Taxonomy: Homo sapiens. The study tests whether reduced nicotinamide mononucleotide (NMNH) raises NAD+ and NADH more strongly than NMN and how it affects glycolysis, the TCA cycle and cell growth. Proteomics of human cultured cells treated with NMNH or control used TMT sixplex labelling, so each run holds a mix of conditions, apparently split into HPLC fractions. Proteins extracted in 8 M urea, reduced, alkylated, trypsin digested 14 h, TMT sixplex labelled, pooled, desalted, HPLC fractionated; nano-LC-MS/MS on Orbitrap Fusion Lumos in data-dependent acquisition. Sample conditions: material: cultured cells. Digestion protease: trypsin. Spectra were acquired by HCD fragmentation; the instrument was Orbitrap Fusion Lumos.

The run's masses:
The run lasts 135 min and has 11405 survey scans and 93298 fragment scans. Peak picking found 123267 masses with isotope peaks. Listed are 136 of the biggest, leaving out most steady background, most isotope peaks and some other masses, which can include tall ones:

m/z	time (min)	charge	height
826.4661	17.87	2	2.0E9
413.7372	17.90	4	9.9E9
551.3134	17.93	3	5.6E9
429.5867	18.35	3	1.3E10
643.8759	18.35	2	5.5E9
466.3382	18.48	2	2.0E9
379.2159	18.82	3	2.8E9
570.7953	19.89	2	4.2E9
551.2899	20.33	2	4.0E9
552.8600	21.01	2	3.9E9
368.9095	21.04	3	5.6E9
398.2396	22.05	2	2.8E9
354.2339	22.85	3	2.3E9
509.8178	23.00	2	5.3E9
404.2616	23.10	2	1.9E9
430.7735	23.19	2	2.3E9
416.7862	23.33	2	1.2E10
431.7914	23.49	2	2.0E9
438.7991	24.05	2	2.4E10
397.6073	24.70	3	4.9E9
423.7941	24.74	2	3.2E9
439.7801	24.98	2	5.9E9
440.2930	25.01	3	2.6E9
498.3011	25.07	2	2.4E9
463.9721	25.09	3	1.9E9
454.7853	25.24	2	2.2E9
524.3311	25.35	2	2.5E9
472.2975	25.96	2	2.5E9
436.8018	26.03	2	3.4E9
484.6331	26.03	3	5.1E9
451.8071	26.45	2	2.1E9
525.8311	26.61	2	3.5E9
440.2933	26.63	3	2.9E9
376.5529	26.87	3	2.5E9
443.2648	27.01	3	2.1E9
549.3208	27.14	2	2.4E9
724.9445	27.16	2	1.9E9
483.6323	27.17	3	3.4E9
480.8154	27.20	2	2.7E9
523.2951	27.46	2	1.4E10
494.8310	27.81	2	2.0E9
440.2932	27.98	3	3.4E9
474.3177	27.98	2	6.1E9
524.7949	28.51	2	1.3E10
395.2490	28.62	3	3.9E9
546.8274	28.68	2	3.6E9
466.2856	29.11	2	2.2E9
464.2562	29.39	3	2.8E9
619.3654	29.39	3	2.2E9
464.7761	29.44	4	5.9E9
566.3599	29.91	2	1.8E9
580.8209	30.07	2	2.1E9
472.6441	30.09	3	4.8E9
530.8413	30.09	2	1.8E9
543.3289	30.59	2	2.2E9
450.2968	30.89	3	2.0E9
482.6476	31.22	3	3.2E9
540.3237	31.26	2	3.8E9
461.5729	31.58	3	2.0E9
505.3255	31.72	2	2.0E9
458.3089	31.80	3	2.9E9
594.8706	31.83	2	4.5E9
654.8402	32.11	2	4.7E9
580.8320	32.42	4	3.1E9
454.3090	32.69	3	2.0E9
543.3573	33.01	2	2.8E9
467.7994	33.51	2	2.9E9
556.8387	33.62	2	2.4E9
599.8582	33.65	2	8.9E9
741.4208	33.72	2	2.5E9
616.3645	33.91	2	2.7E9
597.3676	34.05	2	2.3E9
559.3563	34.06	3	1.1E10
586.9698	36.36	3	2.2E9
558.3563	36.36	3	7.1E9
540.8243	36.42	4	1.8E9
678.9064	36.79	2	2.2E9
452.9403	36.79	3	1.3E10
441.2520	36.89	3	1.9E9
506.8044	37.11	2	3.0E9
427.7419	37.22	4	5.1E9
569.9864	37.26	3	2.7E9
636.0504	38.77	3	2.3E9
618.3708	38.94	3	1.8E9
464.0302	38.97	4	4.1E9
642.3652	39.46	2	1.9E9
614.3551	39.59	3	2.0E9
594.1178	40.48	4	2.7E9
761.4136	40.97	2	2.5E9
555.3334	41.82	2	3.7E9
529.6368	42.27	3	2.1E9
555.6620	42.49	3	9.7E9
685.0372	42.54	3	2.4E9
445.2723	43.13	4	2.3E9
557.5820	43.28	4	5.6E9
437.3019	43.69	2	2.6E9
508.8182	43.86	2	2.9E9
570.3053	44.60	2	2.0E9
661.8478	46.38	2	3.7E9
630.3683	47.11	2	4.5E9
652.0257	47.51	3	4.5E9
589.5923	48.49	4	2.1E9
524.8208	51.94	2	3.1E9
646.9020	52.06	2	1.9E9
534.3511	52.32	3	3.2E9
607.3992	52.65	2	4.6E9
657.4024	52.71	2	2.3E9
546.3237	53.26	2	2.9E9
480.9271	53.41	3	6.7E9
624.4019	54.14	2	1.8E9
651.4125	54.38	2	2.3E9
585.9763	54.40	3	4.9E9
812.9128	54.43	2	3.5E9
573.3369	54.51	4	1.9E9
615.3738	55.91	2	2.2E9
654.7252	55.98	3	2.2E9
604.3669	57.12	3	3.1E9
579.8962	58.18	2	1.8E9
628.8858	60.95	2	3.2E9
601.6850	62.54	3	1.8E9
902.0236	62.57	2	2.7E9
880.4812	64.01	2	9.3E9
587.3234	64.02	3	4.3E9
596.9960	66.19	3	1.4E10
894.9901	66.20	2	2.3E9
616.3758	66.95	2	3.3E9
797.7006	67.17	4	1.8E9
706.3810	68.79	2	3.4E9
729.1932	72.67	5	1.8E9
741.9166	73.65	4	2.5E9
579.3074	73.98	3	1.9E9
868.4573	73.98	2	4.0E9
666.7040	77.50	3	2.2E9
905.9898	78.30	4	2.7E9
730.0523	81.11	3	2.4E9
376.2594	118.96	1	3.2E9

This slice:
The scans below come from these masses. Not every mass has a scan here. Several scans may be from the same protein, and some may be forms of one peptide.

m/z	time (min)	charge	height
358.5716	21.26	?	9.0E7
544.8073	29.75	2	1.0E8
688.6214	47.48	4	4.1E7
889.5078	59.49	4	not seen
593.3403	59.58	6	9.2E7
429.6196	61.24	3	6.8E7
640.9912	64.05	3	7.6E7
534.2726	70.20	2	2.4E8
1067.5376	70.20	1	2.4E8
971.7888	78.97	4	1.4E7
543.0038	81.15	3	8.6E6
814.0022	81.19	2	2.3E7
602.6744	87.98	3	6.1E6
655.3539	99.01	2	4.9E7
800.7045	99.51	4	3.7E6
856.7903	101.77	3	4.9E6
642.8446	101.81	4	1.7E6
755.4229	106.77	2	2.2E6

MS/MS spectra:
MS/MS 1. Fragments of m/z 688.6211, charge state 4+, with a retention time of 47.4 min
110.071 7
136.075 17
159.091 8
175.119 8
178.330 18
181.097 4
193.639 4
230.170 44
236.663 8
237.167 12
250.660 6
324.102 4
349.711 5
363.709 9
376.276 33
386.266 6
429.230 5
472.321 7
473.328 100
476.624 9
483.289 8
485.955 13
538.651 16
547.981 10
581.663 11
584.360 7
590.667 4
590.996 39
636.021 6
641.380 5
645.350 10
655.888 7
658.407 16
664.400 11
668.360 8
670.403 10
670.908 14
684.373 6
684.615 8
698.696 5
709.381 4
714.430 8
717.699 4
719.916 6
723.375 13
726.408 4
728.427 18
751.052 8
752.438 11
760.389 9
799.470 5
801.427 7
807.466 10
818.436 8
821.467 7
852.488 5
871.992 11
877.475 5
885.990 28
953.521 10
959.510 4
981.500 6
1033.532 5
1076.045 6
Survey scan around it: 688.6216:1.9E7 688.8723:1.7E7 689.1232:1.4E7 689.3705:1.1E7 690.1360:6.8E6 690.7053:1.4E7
Fragment ions: 376.276 = y1 +K[TMT6plex], 473.328 = y2 +P, 237.167 = y2++, 658.407 = y4 +GQ, 818.436 = y5 +C[Carbamidomethyl], 981.500 = y6 +Y, 193.639 = b1++ +[TMT6plex]-R, 250.660 = b2++ +N, 726.408 = b4 +PE, 363.709 = b4++, 429.230 = b5++ +M, 664.400 = b7++ +LK[TMT6plex], 728.427 = b8++ +Q, 485.955 = b8+++, 821.467 = b9++ +W, 547.981 = b9+++, 885.990 = b10++ +E, 590.996 = b10+++, 645.350 = b11+++ +Y, 698.696 = b12+++ +C[Carbamidomethyl], 1076.045 = b13++ +G, 717.699 = b13+++, 760.389 = b14+++ +Q, 584.360 = y3-NH3, 641.380 = y4-NH3, 483.289 = b2-NH3, 709.381 = b4-NH3, 655.888 = b7-NH3++, 719.916 = b8-NH3++, 877.475 = b10-NH3++, 472.321 = a2, 324.102 = int(YC[Carbamidomethyl]), 136.075 = imm(Y), 159.091 = imm(W), 230.170 = cleaved tag
Suggested sequence: [TMT6plex]-RNPEMLK[TMT6plex]QWEYC[Carbamidomethyl]GQPK[TMT6plex], probability 0.99

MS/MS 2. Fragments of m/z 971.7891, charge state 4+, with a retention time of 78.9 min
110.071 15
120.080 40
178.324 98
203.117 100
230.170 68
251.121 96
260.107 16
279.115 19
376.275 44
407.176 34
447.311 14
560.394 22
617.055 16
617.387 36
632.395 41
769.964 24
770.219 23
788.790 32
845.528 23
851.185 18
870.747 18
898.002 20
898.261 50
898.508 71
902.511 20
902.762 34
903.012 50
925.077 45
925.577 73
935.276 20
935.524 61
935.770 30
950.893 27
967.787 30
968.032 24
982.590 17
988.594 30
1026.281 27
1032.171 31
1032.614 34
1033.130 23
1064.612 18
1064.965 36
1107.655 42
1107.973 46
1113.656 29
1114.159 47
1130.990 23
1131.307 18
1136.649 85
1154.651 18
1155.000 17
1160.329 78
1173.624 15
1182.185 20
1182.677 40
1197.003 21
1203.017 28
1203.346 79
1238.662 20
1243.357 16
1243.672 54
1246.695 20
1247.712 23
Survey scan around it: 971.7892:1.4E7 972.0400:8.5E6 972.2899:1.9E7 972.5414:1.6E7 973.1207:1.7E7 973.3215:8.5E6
Fragment ions: 376.275 = y1 +K[TMT6plex], 632.395 = y9++, 925.077 = y12++ +LK[TMT6plex]D, 617.055 = y12+++, 982.590 = y13++ +D, 1113.656 = y15++ +YV, 1182.185 = y16++ +H, 1246.695 = y17++ +E, 279.115 = b2 +FM, 407.176 = b3 +Q, 251.121 = a2, 110.071 = imm(H), 120.080 = imm(F), 230.170 = cleaved tag, 925.577 = y12++ isotope, 1114.159 = y15++ isotope, 1182.677 = y16++ isotope
Suggested sequence: FMQASEDLLK[TMT6plex]EHYVDLK[TMT6plex]DRPFFAGLVK[TMT6plex], probability 0.90

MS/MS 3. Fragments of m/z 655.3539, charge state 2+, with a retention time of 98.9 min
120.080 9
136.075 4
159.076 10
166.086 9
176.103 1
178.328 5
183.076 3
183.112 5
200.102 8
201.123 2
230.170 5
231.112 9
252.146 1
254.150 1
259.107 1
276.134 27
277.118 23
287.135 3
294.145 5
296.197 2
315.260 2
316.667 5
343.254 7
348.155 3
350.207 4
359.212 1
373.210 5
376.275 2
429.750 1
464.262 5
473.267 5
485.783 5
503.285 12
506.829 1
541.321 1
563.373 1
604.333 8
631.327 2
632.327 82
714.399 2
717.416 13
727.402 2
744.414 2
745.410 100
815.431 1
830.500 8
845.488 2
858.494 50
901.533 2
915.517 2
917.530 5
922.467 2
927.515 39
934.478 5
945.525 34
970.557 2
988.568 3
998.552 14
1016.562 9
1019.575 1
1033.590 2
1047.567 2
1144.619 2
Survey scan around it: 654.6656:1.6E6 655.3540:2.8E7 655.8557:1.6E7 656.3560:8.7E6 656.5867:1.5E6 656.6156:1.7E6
Fragment ions: 166.086 = y1 +F, 294.145 = y2 +Q, 343.254 = b1 +[TMT6plex]-L, 503.285 = b2 +C[Carbamidomethyl], 632.327 = b3 +E, 745.410 = b4 +L, 858.494 = b5 +L, 945.525 = b6 +S, 1016.562 = b7 +A, 1144.619 = b8 +Q, 276.134 = y2-H2O, 277.118 = y2-NH3, 348.155 = y3-NH3, 727.402 = b4-H2O, 927.515 = b6-H2O, 998.552 = b7-H2O, 315.260 = a1, 604.333 = a3, 717.416 = a4, 830.500 = a5, 917.530 = a6, 988.568 = a7, 159.076 = int(SA), 183.112 = int(LS-H2O), 200.102 = int(AQ), 201.123 = int(LS), 287.135 = int(SAQ), 120.080 = imm(F), 230.170 = cleaved tag
Suggested sequence: [TMT6plex]-LC[Carbamidomethyl]ELLSAQF, probability 0.99

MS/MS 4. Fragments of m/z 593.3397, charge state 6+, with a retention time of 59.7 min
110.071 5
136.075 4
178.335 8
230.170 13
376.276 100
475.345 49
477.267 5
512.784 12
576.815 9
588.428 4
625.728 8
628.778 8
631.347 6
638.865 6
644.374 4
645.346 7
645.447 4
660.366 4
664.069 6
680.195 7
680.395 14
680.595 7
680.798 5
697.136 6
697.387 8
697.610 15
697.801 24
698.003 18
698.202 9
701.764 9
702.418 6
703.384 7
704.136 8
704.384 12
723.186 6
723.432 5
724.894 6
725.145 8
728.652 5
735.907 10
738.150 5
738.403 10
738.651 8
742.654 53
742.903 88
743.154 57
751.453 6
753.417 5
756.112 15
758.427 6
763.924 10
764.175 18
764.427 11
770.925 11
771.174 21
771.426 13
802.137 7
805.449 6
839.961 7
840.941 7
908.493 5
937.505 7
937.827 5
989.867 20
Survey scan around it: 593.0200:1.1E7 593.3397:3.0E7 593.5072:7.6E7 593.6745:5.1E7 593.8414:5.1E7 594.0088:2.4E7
Fragment ions: 376.276 = y1 +K[TMT6plex], 475.345 = y2 +V, 588.428 = y3 +L, 645.447 = y4 +G, 625.728 = y12+++, 664.069 = y13+++ +D, 701.764 = y14+++ +I, 756.112 = y15+++ +Y, 512.784 = b7++, 576.815 = b8++ +Q, 645.346 = b9++ +H, 840.941 = b12++ +YID, 989.867 = b21+++, 110.071 = imm(H), 136.075 = imm(Y), 230.170 = cleaved tag
Suggested sequence: ASEEHLK[TMT6plex]QHYIDLK[TMT6plex]DRPFFPGLVK[TMT6plex], probability 0.90

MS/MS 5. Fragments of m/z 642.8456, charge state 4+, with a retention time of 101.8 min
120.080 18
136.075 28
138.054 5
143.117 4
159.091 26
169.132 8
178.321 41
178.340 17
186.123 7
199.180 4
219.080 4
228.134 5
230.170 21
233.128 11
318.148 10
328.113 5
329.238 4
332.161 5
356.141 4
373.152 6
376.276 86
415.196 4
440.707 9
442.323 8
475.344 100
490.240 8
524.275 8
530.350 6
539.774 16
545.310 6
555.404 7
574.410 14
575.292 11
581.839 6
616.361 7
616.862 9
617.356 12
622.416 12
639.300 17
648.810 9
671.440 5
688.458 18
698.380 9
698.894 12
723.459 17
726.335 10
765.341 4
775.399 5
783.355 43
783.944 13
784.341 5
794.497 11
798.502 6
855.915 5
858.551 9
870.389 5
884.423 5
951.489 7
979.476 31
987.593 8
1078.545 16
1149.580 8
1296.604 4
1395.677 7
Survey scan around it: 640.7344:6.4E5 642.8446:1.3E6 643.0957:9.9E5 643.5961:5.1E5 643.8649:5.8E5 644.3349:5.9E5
Fragment ions: 376.276 = y1 +K[TMT6plex], 475.344 = y2 +V, 574.410 = y3 +V, 688.458 = y4 +N, 858.551 = y6 +GL, 987.593 = y7 +E, 524.275 = b2 +[TMT6plex]-YM, 639.300 = b3 +N[Deamidated], 726.335 = b4 +S, 783.355 = b5 +G, 979.476 = b7 +PV, 1078.545 = b8 +V, 1149.580 = b9 +A, 1296.604 = b10 +M[Oxidation], 1395.677 = b11 +V, 671.440 = y4-NH3, 765.341 = b5-H2O, 219.080 = int(AM[Oxidation]), 228.134 = int(LN), 318.148 = int(VAM[Oxidation]), 373.152 = int(WEG), 415.196 = int(VWE), 136.075 = imm(Y), 159.091 = imm(W), 230.170 = cleaved tag
Suggested sequence: [TMT6plex]-YMN[Deamidated]SGPVVAM[Oxidation]VWEGLNVVK[TMT6plex], probability 0.99

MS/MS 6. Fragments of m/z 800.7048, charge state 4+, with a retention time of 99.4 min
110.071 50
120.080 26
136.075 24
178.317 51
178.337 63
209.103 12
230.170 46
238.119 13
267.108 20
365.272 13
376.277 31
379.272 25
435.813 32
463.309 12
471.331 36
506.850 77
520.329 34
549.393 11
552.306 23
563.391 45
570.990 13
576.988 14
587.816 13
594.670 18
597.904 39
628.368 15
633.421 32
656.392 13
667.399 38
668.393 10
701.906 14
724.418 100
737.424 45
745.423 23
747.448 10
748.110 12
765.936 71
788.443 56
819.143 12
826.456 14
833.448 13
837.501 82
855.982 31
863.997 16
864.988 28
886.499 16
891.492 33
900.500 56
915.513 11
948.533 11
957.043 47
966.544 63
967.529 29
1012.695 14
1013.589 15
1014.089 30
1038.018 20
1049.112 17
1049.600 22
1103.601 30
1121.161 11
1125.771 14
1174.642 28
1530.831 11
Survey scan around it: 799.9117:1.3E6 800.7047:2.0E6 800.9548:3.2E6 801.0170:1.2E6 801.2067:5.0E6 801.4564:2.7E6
Fragment ions: none
Suggested sequence: no reliable match

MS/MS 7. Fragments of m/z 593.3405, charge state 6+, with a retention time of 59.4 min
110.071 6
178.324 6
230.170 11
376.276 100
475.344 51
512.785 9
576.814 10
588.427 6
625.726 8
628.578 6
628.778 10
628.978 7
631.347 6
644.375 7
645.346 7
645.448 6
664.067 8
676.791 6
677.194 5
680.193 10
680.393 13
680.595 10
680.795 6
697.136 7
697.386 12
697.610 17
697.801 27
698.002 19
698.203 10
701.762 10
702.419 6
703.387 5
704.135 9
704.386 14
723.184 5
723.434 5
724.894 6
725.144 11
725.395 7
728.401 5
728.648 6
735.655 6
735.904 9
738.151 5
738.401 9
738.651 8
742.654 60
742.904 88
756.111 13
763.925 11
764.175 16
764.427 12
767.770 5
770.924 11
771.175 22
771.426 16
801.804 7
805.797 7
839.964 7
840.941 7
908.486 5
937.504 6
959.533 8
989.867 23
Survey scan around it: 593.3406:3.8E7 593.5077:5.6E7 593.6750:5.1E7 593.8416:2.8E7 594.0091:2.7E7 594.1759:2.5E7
Same precursor as scan 4 and at about the same time. The peaks in common include scan 4's y1, y2, y3, y4, y12+++, y13+++, y14+++ and y15+++.
Fragment ions: 376.276 = y1 +K[TMT6plex], 475.344 = y2 +V, 588.427 = y3 +L, 645.448 = y4 +G, 625.726 = y12+++, 664.067 = y13+++ +D, 701.762 = y14+++ +I, 756.111 = y15+++ +Y, 801.804 = y16+++ +H, 512.785 = b7++, 576.814 = b8++ +Q, 645.346 = b9++ +H, 989.867 = b21+++, 110.071 = imm(H), 230.170 = cleaved tag
Suggested sequence: ASEEHLK[TMT6plex]QHYIDLK[TMT6plex]DRPFFPGLVK[TMT6plex], probability 0.90

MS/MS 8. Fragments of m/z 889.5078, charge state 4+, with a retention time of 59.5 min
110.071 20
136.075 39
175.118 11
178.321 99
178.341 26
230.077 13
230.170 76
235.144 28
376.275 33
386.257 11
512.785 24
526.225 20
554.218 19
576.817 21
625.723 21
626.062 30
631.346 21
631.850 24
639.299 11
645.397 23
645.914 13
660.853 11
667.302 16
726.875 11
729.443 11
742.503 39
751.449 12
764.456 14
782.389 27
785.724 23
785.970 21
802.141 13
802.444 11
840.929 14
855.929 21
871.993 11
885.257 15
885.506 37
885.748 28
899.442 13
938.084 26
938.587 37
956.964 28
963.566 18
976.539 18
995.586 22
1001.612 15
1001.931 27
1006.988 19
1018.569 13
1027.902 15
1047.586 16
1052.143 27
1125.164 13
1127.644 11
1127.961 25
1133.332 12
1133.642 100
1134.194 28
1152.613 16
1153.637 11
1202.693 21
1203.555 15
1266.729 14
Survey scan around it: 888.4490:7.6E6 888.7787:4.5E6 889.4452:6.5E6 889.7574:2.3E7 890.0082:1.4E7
The same neutral mass as scan 7, in a different charge state and at about the same time. Shared peaks include scan 7's b7++, b8++, y1 and y12+++.
Fragment ions: 376.275 = y1 +K[TMT6plex], 742.503 = y5, 645.397 = y9++, 938.084 = y12++ +LK[TMT6plex]D, 625.723 = y12+++, 995.586 = y13++ +D, 1052.143 = y14++ +I, 963.566 = y18+++, 554.218 = b5, 667.302 = b6 +L, 512.785 = b7++ +K[TMT6plex], 1152.613 = b8 +Q, 576.817 = b8++, 726.875 = b10++ +HY, 840.929 = b12++ +ID, 1125.164 = y15-NH3++, 526.225 = a5, 885.257 = precursor-NH3++++, 110.071 = imm(H), 136.075 = imm(Y), 230.170 = cleaved tag, 626.062 = y12+++ isotope, 885.506 = precursor-NH3++++ isotope, 938.587 = y12++ isotope
Suggested sequence: ASEEHLK[TMT6plex]QHYIDLK[TMT6plex]DRPFFPGLVK[TMT6plex], probability 0.90

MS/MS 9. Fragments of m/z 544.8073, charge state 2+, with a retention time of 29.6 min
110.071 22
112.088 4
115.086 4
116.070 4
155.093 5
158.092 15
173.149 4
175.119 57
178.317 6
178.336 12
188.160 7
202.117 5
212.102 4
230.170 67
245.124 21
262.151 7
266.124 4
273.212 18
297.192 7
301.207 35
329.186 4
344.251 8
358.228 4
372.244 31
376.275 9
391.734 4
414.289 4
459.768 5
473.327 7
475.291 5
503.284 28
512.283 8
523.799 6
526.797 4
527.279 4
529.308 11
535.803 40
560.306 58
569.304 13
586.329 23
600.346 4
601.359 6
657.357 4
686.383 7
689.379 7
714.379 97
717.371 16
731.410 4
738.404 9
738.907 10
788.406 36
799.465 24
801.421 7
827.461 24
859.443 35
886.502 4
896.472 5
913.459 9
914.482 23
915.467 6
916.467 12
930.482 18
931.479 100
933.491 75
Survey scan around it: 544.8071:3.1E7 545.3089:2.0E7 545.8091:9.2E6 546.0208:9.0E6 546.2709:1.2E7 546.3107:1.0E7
Fragment ions: 175.119 = y1 +R, 262.151 = y2 +S, 529.308 = y5 +PGI, 586.329 = y6 +G, 717.371 = y7 +M, 788.406 = y8 +A, 301.207 = b1 +[TMT6plex]-A, 372.244 = b2 +A, 503.284 = b3 +M, 560.306 = b4 +G, 657.357 = b5 +P, 714.379 = b6 +G, 827.461 = b7 +I, 158.092 = y1-NH3, 245.124 = y2-NH3, 512.283 = y5-NH3, 569.304 = y6-NH3, 273.212 = a1, 344.251 = a2, 475.291 = a3, 686.383 = a6, 799.465 = a7, 535.803 = precursor-H2O++, 212.102 = int(GPG), 112.088 = imm(R-NH3), 230.170 = cleaved tag
Suggested sequence: [TMT6plex]-AAMGPGISR, probability 0.99

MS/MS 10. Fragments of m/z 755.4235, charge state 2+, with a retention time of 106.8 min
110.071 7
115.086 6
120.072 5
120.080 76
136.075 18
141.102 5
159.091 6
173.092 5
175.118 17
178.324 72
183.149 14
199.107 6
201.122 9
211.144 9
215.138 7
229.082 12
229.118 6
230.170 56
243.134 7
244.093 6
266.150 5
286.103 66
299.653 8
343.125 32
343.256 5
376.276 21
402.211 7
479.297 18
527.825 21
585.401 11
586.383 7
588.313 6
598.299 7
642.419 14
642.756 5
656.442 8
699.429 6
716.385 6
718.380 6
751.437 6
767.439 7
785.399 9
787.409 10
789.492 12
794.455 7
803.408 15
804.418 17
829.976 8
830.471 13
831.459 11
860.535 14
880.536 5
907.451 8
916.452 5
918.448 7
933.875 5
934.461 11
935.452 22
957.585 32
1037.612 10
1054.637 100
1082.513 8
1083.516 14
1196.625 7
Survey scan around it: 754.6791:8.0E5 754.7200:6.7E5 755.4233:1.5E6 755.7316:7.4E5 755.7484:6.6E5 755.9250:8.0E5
Fragment ions: 175.118 = y1 +R, 789.492 = y6, 860.535 = y7 +A, 957.585 = y8 +P, 479.297 = y8++, 1054.637 = y9 +P, 527.825 = y9++, 229.082 = b2 +[Acetyl]-GE, 286.103 = b3 +G, 343.125 = b4 +G, 1037.612 = y9-NH3, 183.149 = int(LP-CO), 211.144 = int(LP), 244.093 = int(EGG), 266.150 = int(PPA), 120.080 = imm(F)
Suggested sequence: [Acetyl]-GEGGLPPAFQLLLR, probability 0.99

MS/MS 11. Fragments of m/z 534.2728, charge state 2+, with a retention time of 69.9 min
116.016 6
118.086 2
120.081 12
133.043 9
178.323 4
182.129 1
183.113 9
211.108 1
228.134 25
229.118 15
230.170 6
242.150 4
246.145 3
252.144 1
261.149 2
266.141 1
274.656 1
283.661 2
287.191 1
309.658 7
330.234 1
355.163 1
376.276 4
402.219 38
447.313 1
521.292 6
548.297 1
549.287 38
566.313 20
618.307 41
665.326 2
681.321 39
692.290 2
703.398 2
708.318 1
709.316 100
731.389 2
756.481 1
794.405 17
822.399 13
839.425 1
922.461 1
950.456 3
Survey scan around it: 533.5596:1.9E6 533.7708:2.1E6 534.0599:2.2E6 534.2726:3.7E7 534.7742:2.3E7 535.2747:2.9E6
Fragment ions: 118.086 = y1 +V, 246.145 = y2 +Q, 287.191 = b1 +[TMT6plex]-G, 402.219 = b2 +D, 549.287 = b3 +F, 709.316 = b4 +C[Carbamidomethyl], 822.399 = b5 +I, 950.456 = b6 +Q, 228.134 = y2-H2O, 229.118 = y2-NH3, 521.292 = a3, 681.321 = a4, 794.405 = a5, 922.461 = a6, 242.150 = int(IQ), 120.081 = imm(F), 133.043 = imm(C(cam)), 230.170 = cleaved tag
Suggested sequence: [TMT6plex]-GDFC[Carbamidomethyl]IQV, probability 0.99

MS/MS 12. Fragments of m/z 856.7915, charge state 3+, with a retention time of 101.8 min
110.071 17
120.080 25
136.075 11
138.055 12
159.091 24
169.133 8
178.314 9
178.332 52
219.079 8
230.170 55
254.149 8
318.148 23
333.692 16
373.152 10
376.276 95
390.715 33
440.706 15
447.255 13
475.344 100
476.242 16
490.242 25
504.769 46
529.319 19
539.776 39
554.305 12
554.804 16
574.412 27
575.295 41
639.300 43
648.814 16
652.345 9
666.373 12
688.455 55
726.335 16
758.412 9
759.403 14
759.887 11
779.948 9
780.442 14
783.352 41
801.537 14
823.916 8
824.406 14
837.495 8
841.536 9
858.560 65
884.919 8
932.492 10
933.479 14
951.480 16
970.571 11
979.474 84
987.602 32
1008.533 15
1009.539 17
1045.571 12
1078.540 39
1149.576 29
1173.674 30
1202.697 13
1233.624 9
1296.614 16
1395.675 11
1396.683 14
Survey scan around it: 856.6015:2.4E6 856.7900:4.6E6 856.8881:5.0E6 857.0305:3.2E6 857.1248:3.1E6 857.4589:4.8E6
Same neutral mass as scan 5, at another charge and at about the same time. Shared peaks include scan 5's b10, b11, y1, y2, y3, y4, y6 and y7.
Fragment ions: 376.276 = y1 +K[TMT6plex], 475.344 = y2 +V, 574.412 = y3 +V, 688.455 = y4 +N, 801.537 = y5 +L, 858.560 = y6 +G, 987.602 = y7 +E, 1173.674 = y8 +W, 639.300 = b3 +[TMT6plex]-YMN[Deamidated], 726.335 = b4 +S, 783.352 = b5 +G, 979.474 = b7 +PV, 1078.540 = b8 +V, 1149.576 = b9 +A, 1296.614 = b10 +M[Oxidation], 1395.675 = b11 +V, 841.536 = y6-NH3, 970.571 = y7-NH3, 951.480 = a7, 219.079 = int(AM[Oxidation]), 254.149 = int(GPV), 318.148 = int(VAM[Oxidation]), 373.152 = int(WEG), 136.075 = imm(Y), 159.091 = imm(W), 230.170 = cleaved tag, 1396.683 = b11 isotope
Suggested sequence: [TMT6plex]-YMN[Deamidated]SGPVVAM[Oxidation]VWEGLNVVK[TMT6plex], probability 0.95

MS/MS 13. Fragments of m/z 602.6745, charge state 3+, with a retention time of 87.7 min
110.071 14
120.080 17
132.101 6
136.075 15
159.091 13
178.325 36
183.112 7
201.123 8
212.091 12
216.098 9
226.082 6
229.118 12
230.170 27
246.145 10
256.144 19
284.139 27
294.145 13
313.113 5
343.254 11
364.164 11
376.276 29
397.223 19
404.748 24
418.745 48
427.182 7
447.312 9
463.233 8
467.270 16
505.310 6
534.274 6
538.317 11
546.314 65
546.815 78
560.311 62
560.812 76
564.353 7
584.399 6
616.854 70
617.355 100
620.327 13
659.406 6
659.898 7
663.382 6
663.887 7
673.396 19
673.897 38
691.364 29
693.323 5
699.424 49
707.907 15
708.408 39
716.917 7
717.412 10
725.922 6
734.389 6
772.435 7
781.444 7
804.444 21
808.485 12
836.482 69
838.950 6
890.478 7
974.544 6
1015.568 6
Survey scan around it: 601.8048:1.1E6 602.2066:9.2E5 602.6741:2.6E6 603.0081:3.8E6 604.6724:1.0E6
Fragment ions: 132.101 = y1 +L, 246.145 = y2 +N, 343.254 = b1 +[TMT6plex]-L, 584.399 = b3 +LQ, 699.424 = b4 +D, 836.482 = b5 +H, 418.745 = b5++, 467.270 = b6++ +P, 560.311 = b7++ +W, 616.854 = b8++ +L, 673.396 = b9++ +L, 716.917 = b10++ +S, 229.118 = y2-NH3, 707.907 = b10-H2O++, 772.435 = b11-NH3++, 808.485 = a5, 397.223 = int(PWL), 110.071 = imm(H), 159.091 = imm(W), 230.170 = cleaved tag, 560.812 = b7++ isotope, 617.355 = b8++ isotope, 717.412 = b10++ isotope
Suggested sequence: [TMT6plex]-LLQDHPWLLSQNL, probability 0.99

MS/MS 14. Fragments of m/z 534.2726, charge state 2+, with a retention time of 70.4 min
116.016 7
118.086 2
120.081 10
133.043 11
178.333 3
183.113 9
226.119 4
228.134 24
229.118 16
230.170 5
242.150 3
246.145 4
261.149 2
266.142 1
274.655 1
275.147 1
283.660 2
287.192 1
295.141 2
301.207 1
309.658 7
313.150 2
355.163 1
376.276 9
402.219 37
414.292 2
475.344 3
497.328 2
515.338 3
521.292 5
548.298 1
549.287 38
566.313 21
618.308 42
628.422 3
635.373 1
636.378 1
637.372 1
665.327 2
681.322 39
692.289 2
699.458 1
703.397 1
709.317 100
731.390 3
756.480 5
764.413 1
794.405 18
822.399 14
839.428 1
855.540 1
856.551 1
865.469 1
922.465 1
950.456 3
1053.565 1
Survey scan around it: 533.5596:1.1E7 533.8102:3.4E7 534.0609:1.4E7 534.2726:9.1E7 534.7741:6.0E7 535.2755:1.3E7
Same precursor as scan 11. Shared peaks include scan 11's b1, b2, b3, b4, b5, b6, y1 and y2.
Fragment ions: 118.086 = y1 +V, 246.145 = y2 +Q, 287.192 = b1 +[TMT6plex]-G, 402.219 = b2 +D, 549.287 = b3 +F, 709.317 = b4 +C[Carbamidomethyl], 822.399 = b5 +I, 950.456 = b6 +Q, 228.134 = y2-H2O, 229.118 = y2-NH3, 521.292 = a3, 681.322 = a4, 794.405 = a5, 922.465 = a6, 242.150 = int(IQ), 120.081 = imm(F), 133.043 = imm(C(cam)), 230.170 = cleaved tag
Suggested sequence: [TMT6plex]-GDFC[Carbamidomethyl]IQV, probability 0.99

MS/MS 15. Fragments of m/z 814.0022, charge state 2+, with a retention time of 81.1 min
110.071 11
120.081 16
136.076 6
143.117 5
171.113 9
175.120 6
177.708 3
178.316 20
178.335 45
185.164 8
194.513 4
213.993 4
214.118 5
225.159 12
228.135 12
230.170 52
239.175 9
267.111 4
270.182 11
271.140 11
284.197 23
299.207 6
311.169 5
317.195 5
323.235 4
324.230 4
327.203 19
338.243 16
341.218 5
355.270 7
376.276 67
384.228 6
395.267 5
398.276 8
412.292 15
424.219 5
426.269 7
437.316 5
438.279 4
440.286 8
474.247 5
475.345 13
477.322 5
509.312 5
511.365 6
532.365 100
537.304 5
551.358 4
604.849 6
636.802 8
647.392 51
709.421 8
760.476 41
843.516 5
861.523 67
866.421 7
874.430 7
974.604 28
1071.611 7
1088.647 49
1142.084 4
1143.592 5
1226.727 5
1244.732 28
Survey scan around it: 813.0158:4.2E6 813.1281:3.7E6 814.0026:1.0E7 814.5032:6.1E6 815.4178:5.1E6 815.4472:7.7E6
Fragment ions: 376.276 = y1 +K[TMT6plex], 475.345 = y2 +V, 532.365 = y3 +G, 647.392 = y4 +D, 760.476 = y5 +L, 861.523 = y6 +T, 974.604 = y7 +L, 1088.647 = y8 +N, 1244.732 = y10 +GV, 171.113 = b2 +LG, 284.197 = b3 +L, 440.286 = b5 +VG, 843.516 = y6-H2O, 1071.611 = y8-NH3, 1226.727 = y10-H2O, 143.117 = a2, 412.292 = a5, 214.118 = int(VN), 228.135 = int(NL), 270.182 = int(GLV), 271.140 = int(GVN), 327.203 = int(VNL), 230.170 = cleaved tag
Suggested sequence: LGLVGVNLTLDGVK[TMT6plex], probability 0.99

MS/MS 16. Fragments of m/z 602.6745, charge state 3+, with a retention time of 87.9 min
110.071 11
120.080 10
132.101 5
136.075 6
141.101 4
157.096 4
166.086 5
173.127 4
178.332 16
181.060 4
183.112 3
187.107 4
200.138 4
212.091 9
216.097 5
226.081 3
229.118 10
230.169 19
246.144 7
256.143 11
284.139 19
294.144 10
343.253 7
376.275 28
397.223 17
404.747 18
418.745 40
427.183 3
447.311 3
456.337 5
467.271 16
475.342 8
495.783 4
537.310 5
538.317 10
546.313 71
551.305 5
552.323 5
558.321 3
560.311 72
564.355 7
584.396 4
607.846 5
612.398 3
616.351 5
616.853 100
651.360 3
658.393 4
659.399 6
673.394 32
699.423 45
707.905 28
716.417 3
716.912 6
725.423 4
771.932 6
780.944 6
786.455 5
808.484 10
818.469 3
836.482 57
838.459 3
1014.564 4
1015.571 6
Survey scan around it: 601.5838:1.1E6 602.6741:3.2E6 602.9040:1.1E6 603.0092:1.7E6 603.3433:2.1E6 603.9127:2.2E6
The same precursor as scan 13 and at about the same time. The peaks in common include that scan's b5++, b6++, b7++, b8++, b9++, b10++, y1 and y2.
Fragment ions: 132.101 = y1 +L, 246.144 = y2 +N, 343.253 = b1 +[TMT6plex]-L, 456.337 = b2 +L, 584.396 = b3 +Q, 699.423 = b4 +D, 836.482 = b5 +H, 418.745 = b5++, 467.271 = b6++ +P, 560.311 = b7++ +W, 616.853 = b8++ +L, 673.394 = b9++ +L, 716.912 = b10++ +S, 780.944 = b11++ +Q, 229.118 = y2-NH3, 818.469 = b5-H2O, 551.305 = b7-H2O++, 607.846 = b8-H2O++, 707.905 = b10-H2O++, 771.932 = b11-H2O++, 808.484 = a5, 216.097 = int(SQ), 256.143 = int(PW-CO), 284.139 = int(PW), 397.223 = int(PWL), 110.071 = imm(H), 230.169 = cleaved tag
Suggested sequence: [TMT6plex]-LLQDHPWLLSQNL, probability 0.99

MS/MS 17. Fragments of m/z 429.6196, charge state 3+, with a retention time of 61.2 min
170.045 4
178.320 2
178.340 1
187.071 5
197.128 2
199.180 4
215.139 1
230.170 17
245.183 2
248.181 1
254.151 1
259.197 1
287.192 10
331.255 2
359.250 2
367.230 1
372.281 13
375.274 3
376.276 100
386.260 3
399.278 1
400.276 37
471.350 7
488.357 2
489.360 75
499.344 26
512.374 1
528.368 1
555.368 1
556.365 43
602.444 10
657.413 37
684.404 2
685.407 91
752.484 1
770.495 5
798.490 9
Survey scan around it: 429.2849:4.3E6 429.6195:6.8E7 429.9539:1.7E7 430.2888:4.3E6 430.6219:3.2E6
Fragment ions: 376.276 = y1 +K[TMT6plex], 489.360 = y2 +I, 245.183 = y2++, 602.444 = y3 +I, 287.192 = b1 +[TMT6plex]-G, 400.276 = b2 +L, 499.344 = b3 +V, 556.365 = b4 +G, 685.407 = b5 +E, 798.490 = b6 +I, 359.250 = y1-NH3, 770.495 = y5-H2O, 259.197 = a1, 372.281 = a2, 471.350 = a3, 528.368 = a4, 657.413 = a5, 187.071 = int(GE), 230.170 = cleaved tag
Suggested sequence: [TMT6plex]-GLVGEIIK[TMT6plex], probability 0.99

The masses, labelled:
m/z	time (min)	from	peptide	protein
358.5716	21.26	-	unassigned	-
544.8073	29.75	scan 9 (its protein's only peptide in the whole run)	[TMT6plex]-AAMGPGISR	PGM2 (rests on one peptide)
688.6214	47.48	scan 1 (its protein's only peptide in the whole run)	[TMT6plex]-RNPEMLK[TMT6plex]QWEYC[Carbamidomethyl]GQPK[TMT6plex]	PTRH2 (rests on one peptide)
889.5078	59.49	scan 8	ASEEHLK[TMT6plex]QHYIDLK[TMT6plex]DRPFFPGLVK[TMT6plex]	NME2 (or a close relative)
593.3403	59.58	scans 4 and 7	ASEEHLK[TMT6plex]QHYIDLK[TMT6plex]DRPFFPGLVK[TMT6plex]	NME2 (or a close relative)
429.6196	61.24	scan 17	[TMT6plex]-GLVGEIIK[TMT6plex]	NME2 (or a close relative)
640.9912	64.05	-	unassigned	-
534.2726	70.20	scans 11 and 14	[TMT6plex]-GDFC[Carbamidomethyl]IQV	NME2 (or a close relative)
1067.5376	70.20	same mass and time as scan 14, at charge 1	[TMT6plex]-GDFC[Carbamidomethyl]IQV	NME2 (or a close relative)
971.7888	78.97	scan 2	FMQASEDLLK[TMT6plex]EHYVDLK[TMT6plex]DRPFFAGLVK[TMT6plex]	a variant or close relative of NME2
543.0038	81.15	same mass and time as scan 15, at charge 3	LGLVGVNLTLDGVK[TMT6plex]	ACLY
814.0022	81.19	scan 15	LGLVGVNLTLDGVK[TMT6plex]	ACLY
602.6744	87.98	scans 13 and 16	[TMT6plex]-LLQDHPWLLSQNL	ACLY
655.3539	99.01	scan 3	[TMT6plex]-LC[Carbamidomethyl]ELLSAQF	AP2A2
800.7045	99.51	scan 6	unassigned	-
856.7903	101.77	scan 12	[TMT6plex]-YMN[Deamidated]SGPVVAM[Oxidation]VWEGLNVVK[TMT6plex]	NME2 (or a close relative)
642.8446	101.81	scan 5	[TMT6plex]-YMN[Deamidated]SGPVVAM[Oxidation]VWEGLNVVK[TMT6plex]	NME2 (or a close relative)
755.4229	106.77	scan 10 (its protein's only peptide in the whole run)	[Acetyl]-GEGGLPPAFQLLLR	ANKS6 (rests on one peptide)

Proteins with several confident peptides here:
- Scans 2, 4, 5, 7, 8, 11, 12, 14 and 17: 5 peptides of Nucleoside diphosphate kinase B (NME2, P22392) or of its close relatives.
- Scans 13, 15 and 16: 2 peptides of ATP-citrate synthase (ACLY, P53396). These scans cover residues 43-55 and 69-82 of its 1101 residues.